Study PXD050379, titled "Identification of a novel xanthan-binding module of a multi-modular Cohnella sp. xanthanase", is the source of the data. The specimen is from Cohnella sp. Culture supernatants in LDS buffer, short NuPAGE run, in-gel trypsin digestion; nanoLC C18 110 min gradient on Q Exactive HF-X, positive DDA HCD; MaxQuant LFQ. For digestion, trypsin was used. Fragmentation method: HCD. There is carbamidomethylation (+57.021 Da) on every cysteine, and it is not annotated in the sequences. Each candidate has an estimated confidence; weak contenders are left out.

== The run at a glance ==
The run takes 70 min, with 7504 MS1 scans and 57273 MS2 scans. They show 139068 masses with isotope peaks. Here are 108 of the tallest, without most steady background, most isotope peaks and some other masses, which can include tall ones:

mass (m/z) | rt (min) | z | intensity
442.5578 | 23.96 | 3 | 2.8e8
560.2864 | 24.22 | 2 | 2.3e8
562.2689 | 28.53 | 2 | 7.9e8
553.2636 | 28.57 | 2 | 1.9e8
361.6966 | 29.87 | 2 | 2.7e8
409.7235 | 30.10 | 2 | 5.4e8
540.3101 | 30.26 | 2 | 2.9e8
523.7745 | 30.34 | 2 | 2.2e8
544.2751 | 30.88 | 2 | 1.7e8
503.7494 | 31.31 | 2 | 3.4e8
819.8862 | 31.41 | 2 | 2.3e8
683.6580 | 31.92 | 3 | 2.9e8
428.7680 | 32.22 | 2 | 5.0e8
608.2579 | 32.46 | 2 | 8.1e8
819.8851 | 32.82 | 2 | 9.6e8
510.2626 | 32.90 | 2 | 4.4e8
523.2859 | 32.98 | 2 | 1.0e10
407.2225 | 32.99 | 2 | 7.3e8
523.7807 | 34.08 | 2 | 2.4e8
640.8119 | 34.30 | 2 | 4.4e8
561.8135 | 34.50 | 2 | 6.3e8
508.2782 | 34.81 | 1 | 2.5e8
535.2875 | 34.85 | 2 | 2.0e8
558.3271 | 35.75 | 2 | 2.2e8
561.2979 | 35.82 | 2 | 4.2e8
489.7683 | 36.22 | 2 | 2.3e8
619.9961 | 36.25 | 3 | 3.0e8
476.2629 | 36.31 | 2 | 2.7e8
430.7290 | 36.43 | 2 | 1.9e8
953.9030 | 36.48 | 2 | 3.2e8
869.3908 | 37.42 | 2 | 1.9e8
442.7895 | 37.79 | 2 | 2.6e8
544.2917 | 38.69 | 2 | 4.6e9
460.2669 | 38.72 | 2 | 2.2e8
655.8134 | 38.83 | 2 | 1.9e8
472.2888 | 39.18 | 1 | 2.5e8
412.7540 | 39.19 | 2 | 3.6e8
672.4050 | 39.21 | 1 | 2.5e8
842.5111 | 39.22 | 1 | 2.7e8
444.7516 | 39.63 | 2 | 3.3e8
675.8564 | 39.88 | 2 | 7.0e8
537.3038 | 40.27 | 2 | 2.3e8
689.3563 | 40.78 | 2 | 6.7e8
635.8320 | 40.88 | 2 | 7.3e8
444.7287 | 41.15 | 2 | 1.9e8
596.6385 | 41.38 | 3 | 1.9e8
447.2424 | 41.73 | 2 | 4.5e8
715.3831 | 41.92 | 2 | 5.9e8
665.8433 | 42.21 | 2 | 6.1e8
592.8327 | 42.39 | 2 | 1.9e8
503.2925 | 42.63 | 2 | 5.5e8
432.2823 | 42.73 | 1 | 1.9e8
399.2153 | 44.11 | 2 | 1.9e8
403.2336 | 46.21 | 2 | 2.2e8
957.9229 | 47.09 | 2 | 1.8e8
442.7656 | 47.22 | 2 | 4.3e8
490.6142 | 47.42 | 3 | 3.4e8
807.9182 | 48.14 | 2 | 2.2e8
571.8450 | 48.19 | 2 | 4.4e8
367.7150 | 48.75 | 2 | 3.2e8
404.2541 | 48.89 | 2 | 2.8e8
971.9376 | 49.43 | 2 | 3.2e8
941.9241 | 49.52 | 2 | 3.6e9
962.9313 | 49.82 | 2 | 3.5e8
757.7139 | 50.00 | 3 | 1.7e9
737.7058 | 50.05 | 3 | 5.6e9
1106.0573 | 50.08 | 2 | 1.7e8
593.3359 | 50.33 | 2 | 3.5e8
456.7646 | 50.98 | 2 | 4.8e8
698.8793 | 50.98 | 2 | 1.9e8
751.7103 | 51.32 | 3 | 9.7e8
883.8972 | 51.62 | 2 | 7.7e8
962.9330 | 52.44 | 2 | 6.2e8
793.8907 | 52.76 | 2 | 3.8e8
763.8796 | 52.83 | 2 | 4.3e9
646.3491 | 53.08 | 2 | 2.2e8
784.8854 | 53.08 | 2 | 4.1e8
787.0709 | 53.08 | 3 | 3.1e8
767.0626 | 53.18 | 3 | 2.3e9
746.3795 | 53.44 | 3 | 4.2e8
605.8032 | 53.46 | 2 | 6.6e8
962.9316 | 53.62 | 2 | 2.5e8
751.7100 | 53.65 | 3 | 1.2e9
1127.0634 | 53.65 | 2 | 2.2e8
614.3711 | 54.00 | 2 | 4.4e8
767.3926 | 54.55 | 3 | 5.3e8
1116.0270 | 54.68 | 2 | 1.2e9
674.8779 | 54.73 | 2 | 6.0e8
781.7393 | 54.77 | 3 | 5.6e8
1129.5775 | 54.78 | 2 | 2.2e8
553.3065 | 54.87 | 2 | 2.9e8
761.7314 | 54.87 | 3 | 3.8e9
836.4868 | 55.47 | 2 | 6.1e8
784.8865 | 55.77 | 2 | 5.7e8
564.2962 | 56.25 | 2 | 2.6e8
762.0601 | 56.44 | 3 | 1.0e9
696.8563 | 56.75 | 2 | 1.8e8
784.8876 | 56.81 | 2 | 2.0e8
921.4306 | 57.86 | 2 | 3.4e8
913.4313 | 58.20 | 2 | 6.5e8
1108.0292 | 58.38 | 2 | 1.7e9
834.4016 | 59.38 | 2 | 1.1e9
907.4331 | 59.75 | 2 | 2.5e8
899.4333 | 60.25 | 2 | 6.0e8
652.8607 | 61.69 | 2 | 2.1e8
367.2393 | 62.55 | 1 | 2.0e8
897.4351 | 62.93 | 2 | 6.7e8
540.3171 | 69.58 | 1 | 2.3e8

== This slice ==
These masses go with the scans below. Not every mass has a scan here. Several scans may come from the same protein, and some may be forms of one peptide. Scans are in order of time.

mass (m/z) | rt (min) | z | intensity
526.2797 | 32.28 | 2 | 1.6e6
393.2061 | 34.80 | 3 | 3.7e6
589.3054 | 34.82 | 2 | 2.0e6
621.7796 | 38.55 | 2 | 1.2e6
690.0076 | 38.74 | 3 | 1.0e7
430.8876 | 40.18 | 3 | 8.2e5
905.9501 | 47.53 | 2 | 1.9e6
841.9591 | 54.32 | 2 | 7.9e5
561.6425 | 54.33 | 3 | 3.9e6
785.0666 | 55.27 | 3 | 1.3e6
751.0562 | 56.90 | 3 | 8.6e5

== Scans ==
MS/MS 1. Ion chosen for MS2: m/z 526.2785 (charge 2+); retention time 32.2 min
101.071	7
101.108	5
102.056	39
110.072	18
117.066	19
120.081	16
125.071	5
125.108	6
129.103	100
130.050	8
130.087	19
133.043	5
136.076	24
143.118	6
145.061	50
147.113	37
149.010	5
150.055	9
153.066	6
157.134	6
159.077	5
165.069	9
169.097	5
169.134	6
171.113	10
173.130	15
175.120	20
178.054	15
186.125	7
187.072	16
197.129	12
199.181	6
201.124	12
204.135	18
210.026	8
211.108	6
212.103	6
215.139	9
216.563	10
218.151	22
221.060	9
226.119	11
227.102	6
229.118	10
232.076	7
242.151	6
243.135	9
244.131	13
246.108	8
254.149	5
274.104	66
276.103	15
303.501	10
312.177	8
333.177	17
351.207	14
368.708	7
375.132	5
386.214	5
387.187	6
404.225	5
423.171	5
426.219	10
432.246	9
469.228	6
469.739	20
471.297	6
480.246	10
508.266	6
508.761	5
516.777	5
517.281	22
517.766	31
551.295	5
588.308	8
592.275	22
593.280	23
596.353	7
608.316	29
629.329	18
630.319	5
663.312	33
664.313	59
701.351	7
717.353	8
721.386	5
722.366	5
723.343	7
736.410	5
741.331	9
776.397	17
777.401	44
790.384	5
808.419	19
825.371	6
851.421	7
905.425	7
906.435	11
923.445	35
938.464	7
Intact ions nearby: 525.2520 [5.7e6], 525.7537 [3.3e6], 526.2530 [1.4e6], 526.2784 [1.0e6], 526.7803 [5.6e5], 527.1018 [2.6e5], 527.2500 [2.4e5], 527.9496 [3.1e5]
Likeliest peptide: KDSLQEFGK
Confidence: secure, 99%
Fragment matches: 101.071: immonium Q; 101.108: a1; 102.056: immonium E; 120.081: immonium F; 129.103: y1-H2O; 130.087: y1-NH3; 147.113: y1; 186.125: y2-H2O; 204.135: y2; 226.119: b2-H2O; 227.102: b2-NH3; 244.131: b2; 351.207: y3; 480.246: y4; 517.766: precursor-NH3++; 608.316: y5; 701.351: b6; 721.386: y6; 808.419: y7; 905.425: b8; 906.435: y8-NH3; 923.445: y8

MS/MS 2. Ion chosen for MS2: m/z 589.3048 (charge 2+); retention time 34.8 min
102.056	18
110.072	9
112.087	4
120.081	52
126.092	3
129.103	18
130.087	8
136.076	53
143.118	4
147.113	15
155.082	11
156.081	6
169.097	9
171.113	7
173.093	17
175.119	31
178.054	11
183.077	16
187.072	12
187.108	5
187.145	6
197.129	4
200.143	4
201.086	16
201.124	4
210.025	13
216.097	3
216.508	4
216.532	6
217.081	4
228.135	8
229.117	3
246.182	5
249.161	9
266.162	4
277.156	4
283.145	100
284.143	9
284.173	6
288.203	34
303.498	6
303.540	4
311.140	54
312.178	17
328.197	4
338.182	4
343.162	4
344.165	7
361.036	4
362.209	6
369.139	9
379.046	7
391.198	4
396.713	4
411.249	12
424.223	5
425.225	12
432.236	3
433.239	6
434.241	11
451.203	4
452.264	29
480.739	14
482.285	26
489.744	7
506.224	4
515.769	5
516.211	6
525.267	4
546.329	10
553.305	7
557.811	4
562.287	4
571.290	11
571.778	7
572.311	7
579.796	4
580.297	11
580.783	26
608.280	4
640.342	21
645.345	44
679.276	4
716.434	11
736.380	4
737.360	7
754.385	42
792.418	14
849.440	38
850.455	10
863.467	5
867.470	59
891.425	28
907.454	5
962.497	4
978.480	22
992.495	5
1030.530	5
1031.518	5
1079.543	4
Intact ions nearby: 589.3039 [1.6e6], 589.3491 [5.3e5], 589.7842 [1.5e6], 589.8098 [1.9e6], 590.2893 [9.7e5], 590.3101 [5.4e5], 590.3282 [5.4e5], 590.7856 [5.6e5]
Likeliest peptide: FYLNSTPAHK
Confidence: secure, 99%
Fragment matches: 110.072: immonium H; 120.081: immonium F; 129.103: y1-H2O; 130.087: y1-NH3; 136.076: immonium Y; 147.113: y1; 169.097: int. PA; 228.135: int. LN; 266.162: y2-H2O; 277.156: y5++; 283.145: a2; 284.173: y2; 311.140: b2; 338.182: y3-NH3; 391.198: int. YLN; 424.223: b3; 434.241: y8++; 452.264: y4; 515.769: y9++; 553.305: y5; 580.297: precursor-H2O++; 580.783: precursor-NH3++; 608.280: b5-NH3; 640.342: y6; 736.380: y7-H2O; 737.360: y7-NH3; 754.385: y7; 850.455: y8-NH3; 867.470: y8; 1030.530: y9

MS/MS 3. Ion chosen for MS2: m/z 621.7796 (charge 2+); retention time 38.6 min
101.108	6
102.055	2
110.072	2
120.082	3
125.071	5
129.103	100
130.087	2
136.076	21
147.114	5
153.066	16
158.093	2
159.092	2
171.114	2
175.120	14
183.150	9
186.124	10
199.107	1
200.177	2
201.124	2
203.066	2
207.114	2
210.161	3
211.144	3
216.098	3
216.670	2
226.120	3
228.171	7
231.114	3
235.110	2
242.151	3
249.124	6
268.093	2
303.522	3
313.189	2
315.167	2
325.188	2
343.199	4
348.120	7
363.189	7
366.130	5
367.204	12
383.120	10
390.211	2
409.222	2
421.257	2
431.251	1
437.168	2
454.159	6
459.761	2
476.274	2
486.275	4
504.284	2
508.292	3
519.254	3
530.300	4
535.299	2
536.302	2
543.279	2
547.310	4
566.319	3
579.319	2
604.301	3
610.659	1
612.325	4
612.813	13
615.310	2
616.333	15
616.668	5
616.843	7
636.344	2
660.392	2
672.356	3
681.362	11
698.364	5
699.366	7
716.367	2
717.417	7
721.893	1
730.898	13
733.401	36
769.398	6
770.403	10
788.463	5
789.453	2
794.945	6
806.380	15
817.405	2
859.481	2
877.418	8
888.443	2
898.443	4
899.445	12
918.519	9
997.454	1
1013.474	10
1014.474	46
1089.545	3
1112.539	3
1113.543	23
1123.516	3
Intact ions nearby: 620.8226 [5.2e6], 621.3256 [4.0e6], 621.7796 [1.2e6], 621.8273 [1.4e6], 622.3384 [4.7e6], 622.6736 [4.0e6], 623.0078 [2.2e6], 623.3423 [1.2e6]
Likeliest peptide: DSYAWTENTR
Confidence: favoured, 65%
Alternatives: other, outside chance, 35%
Fragment matches: 102.055: immonium E; 136.076: immonium Y; 158.093: y1-NH3; 159.092: immonium W; 175.120: y1; 203.066: b2; 348.120: b3-H2O; 366.130: b3; 390.211: y3; 437.168: b4; 519.254: y4; 806.380: y6; 877.418: y7
Likely interfering peptide: KVDEAYNFVR, charge 2, m/z 620.82; its peaks: 228.171: b2; 343.199: b3; 421.257: y3; 535.299: y4; 543.279: b5; 698.364: y5; 769.398: y6; 898.443: y7; 1013.474: y8; 1112.539: y9

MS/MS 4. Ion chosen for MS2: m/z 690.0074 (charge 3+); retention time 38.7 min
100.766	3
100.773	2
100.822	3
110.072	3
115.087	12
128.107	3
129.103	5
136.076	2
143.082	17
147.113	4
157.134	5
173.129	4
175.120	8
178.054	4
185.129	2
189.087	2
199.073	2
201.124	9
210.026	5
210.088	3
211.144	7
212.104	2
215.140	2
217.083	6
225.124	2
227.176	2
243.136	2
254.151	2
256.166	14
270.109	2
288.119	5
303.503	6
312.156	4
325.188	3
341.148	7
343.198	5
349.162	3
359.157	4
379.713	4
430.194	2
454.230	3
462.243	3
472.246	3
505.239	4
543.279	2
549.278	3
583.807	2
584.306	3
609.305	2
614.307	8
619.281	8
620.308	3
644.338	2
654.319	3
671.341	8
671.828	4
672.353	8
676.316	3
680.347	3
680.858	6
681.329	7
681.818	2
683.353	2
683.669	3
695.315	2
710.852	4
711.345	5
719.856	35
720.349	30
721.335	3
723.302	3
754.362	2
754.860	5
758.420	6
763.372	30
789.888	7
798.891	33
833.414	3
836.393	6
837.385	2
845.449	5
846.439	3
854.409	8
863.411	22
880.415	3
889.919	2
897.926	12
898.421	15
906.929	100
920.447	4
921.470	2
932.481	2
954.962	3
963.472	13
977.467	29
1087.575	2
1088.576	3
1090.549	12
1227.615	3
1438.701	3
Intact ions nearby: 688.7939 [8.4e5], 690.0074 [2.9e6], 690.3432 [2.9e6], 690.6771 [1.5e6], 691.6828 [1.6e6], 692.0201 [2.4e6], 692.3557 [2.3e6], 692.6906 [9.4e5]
Likeliest peptide: AAISEASPNHLGSLTNSNER
Confidence: secure, 99%
Fragment matches: 110.072: immonium H; 115.087: a2; 143.082: b2; 157.134: int. AI-CO; 173.129: int. IS-CO; 175.120: y1; 185.129: int. AI; 189.087: int. SE-CO; 199.073: int. SE-H2O; 201.124: int. IS; 212.104: int. PN; 215.140: int. LT; 217.083: int. SE; 256.166: b3; 270.109: int. SEA-H2O; 288.119: int. SEA; 325.188: b4-H2O; 343.198: b4; 349.162: int. PNH; 454.230: b5-H2O; 472.246: b5; 505.239: y4; 543.279: b6; 609.305: b13-H2O++; 614.307: y11++; 619.281: y5; 710.852: y13-H2O++; 711.345: y13-NH3++; 719.856: y13++; 754.362: y14-H2O++; 754.860: y14-NH3++; 763.372: y14++; 789.888: y15-H2O++; 798.891: y15++; 833.414: y7; 854.409: y16-H2O++; 863.411: y16++; 897.926: y17-H2O++; 898.421: y17-NH3++; 906.929: y17++; 920.447: y8; 954.962: y18-NH3++; 963.472: y18++; 977.467: y9; 1090.549: y10; 1227.615: y11; 1438.701: y13

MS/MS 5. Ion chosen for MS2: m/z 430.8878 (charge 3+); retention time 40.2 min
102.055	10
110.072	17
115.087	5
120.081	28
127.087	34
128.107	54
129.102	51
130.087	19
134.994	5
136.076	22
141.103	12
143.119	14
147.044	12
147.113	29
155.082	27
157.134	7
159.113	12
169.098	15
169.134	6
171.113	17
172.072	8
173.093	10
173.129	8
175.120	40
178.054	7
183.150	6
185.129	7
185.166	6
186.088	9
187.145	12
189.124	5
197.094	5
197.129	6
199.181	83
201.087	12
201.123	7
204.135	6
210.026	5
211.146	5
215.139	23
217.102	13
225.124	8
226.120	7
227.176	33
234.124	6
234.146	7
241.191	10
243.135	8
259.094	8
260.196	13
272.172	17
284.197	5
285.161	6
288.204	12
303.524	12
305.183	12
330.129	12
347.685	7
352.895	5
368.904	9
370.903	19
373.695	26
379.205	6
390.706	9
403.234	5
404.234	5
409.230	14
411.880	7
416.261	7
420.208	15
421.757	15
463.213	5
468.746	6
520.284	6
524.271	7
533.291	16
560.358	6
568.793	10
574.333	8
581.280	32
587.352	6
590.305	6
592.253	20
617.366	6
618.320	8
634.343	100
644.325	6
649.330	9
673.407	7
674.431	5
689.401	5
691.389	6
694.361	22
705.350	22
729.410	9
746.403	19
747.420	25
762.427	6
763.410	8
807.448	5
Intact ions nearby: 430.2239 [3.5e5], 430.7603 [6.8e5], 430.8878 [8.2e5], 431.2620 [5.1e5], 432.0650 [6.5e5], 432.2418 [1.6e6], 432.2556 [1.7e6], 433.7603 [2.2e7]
Likeliest peptide: GPAEEILGDHPR
Confidence: secure, 99%
Fragment matches: 102.055: immonium E; 110.072: immonium H; 127.087: a2; 155.082: b2; 175.120: y1; 226.120: b3; 272.172: y2; 347.685: y6++; 404.234: y7++; 409.230: y3; 411.880: y11+++; 468.746: y8++; 524.271: y9-H2O++; 568.793: y10++; 581.280: y5; 694.361: y6; 807.448: y7

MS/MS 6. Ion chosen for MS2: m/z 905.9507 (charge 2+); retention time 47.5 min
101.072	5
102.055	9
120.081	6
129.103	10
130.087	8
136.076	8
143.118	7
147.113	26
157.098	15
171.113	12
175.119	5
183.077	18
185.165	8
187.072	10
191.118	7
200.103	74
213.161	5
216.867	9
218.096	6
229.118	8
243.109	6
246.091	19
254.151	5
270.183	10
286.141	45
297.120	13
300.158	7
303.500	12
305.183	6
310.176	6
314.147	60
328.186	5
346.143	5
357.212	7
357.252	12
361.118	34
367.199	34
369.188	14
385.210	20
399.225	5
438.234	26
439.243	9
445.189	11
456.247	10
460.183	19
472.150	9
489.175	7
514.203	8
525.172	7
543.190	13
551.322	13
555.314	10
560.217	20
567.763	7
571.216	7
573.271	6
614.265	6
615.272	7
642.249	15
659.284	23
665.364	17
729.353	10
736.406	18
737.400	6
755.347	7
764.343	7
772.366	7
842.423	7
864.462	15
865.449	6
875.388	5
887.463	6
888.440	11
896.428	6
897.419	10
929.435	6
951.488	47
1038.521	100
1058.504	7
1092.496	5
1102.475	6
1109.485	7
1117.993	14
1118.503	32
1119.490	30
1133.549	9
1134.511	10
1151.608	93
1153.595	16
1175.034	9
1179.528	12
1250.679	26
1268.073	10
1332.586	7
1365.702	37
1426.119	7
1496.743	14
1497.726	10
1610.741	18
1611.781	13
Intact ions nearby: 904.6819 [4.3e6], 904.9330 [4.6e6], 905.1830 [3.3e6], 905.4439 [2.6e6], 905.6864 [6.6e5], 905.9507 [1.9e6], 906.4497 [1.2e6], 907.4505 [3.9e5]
Likeliest peptide: not identified

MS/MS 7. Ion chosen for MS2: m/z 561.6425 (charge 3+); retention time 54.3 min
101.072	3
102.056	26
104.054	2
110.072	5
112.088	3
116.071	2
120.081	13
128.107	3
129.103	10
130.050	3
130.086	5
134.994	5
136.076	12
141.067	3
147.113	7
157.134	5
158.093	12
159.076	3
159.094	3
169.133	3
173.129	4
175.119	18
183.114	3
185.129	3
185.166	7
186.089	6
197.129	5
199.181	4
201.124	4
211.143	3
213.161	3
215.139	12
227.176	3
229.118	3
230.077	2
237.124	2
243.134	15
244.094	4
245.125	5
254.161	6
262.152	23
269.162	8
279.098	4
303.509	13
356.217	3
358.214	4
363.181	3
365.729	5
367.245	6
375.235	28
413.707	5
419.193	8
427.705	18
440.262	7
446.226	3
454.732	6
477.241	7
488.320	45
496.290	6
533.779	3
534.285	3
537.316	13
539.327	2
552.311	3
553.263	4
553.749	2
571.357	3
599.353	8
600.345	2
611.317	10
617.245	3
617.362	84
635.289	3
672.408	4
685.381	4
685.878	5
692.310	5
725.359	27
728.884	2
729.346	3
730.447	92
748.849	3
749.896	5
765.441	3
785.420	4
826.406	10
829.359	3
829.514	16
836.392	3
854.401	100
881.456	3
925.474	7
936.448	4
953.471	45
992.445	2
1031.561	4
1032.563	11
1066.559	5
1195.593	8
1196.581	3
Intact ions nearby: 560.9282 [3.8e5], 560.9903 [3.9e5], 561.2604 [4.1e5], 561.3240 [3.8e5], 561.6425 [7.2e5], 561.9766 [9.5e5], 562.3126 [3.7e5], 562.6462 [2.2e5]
Likeliest peptide: RPLEDNEVIEILSR
Confidence: secure, 99%
Fragment matches: 102.056: immonium E; 112.088: immonium R-NH3; 158.093: y1-NH3; 173.129: int. LS-CO; 175.119: y1; 183.114: int. LS-H2O; 185.166: int. VI-CO; 199.181: int. IL-CO; 201.124: int. LS; 211.143: int. PL; 213.161: int. VI; 215.139: int. LE-CO; 227.176: int. IL; 229.118: int. EV; 230.077: int. DN; 243.134: int. LE; 244.094: int. NE; 245.125: y2-NH3; 254.161: b2; 262.152: y2; 356.217: int. IEI; 358.214: y3-NH3; 363.181: b6++; 365.729: y6++; 367.245: b3; 375.235: y3; 419.193: b7-NH3++; 427.705: b7++; 477.241: b8++; 488.320: y4; 496.290: b4; 533.779: b9++; 534.285: b9++ M+1; 599.353: y5-H2O; 600.345: y5-NH3; 611.317: b5; 617.362: y5; 725.359: b6; 730.447: y6; 826.406: a7; 829.514: y7; 836.392: b7-H2O; 854.401: b7; 925.474: a8; 936.448: b8-NH3; 953.471: b8; 1066.559: b9; 1195.593: b10

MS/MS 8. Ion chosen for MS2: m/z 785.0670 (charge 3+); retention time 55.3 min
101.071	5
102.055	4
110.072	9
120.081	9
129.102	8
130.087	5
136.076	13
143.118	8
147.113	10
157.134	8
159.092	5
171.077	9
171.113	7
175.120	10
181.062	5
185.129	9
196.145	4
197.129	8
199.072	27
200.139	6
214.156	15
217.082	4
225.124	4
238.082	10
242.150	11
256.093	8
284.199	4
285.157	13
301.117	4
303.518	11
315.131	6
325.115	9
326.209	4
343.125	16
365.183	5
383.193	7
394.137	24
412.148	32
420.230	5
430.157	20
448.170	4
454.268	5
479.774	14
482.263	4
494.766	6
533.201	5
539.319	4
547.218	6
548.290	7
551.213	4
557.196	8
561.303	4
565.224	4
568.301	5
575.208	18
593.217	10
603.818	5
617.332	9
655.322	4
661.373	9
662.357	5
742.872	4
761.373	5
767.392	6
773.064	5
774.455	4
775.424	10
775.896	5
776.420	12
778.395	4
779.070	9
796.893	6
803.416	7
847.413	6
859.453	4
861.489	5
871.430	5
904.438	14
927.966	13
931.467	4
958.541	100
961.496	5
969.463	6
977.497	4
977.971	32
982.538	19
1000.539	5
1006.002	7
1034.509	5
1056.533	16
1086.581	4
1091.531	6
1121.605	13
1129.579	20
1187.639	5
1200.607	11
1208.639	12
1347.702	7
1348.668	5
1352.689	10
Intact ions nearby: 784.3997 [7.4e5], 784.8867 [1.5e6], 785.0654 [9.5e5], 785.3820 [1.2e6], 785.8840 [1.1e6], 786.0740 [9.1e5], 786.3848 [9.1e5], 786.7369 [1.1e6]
Likeliest peptide: QLTGVLADAHFAPTQWSAGNLR
Confidence: probable, 90%
Fragment matches: 101.071: a1; 110.072: immonium H; 120.081: immonium F; 159.092: immonium W; 175.120: y1; 214.156: a2; 225.124: b2-NH3; 242.150: b2; 284.199: int. VLA; 285.157: int. GNL; 383.193: b4-NH3; 482.263: b5-NH3; 494.766: b10-H2O++; 568.301: b11-H2O++; 603.818: b12-H2O++; 617.332: y6; 742.872: y13++; 767.392: b15-NH3++; 775.896: b15++; 778.395: y14++; 779.070: precursor-H2O+++; 803.416: y7; 871.430: y16++; 927.966: y17++; 931.467: y8; 977.497: y18++; 1006.002: y19++; 1056.533: y20++; 1129.579: y10; 1200.607: y11; 1347.702: y12

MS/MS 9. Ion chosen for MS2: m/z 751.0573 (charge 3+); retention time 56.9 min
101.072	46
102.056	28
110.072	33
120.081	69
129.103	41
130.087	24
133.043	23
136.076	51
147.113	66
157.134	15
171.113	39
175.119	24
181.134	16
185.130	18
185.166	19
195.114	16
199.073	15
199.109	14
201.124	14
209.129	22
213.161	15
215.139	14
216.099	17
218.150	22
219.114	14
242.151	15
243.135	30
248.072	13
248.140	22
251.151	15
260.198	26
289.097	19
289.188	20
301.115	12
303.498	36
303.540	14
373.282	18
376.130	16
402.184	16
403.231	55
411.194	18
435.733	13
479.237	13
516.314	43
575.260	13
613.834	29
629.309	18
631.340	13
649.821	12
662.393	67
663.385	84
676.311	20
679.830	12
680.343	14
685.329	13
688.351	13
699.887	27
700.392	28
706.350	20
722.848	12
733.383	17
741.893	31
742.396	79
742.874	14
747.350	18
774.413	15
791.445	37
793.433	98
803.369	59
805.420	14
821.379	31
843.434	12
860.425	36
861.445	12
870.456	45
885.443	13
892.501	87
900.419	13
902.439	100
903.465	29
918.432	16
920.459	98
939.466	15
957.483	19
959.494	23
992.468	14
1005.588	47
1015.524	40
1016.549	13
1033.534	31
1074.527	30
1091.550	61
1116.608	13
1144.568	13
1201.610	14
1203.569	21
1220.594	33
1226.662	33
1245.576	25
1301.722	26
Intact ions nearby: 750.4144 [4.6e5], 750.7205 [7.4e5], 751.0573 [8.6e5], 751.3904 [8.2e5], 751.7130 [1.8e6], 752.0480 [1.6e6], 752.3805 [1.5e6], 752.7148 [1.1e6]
Likeliest peptide: YIHTGGIQSCQLVMGMTLLK with an M+1 precursor
Confidence: secure, 99%
Fragment matches: 101.072: immonium Q; 110.072: immonium H; 129.103: y1-H2O; 130.087: y1-NH3; 133.043: immonium C(cam); 136.076: immonium Y; 147.113: y1; 216.099: int. TGG; 260.198: y2; 373.282: y3; 376.130: int. QSC; 402.184: int. CQL; 435.733: b8++; 479.237: b9++; 629.309: b6; 662.393: y6; 679.830: b12++; 742.396: b7; 793.433: y7; 870.456: b8; 892.501: y8; 939.466: b9-H2O; 957.483: b9; 1005.588: y9; 1116.608: y10-NH3; 1245.576: b11

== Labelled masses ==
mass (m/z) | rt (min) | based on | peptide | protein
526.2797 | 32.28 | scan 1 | KDSLQEFGK | GatB/YqeY domain-containing protein (A0ABT6TIH0)
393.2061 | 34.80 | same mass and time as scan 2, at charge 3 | FYLNSTPAHK | kduI
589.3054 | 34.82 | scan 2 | FYLNSTPAHK | kduI
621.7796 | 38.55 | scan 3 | DSYAWTENTR (uncertain) | Amidase domain-containing protein (A0ABT6TPX1), if the peptide is right
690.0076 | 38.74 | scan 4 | AAISEASPNHLGSLTNSNER | kduI
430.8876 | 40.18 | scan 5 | GPAEEILGDHPR | wecB
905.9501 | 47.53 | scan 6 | unknown | -
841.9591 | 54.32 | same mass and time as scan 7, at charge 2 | RPLEDNEVIEILSR | GatB/YqeY domain-containing protein (A0ABT6TIH0)
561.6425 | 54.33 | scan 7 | RPLEDNEVIEILSR | GatB/YqeY domain-containing protein (A0ABT6TIH0)
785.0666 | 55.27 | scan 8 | QLTGVLADAHFAPTQWSAGNLR | wecB
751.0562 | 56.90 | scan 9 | YIHTGGIQSCQLVMGMTLLK with an M+1 precursor | kduI

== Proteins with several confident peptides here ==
- Scans 1 and 7: 2 peptides of GatB/YqeY domain-containing protein (KB449_16740, A0ABT6TIH0, Cohnella hashimotonis). These scans cover residues 42-55 and 61-69 of its 147 residues.
- Scans 2, 4 and 9: 3 peptides of 4-deoxy-L-threo-5-hexosulose-uronate ketol-isomerase (kduI, A0ABT6TNP7, Cohnella hashimotonis). These scans cover residues 125-134, 141-160 and 165-184 of its 277 residues.
- Scans 5 and 8: 2 peptides of UDP-N-acetylglucosamine 2-epimerase (non-hydrolyzing) (wecB, A0ABT6TTT3, Cohnella hashimotonis). These scans cover residues 140-161 and 248-259 of its 379 residues.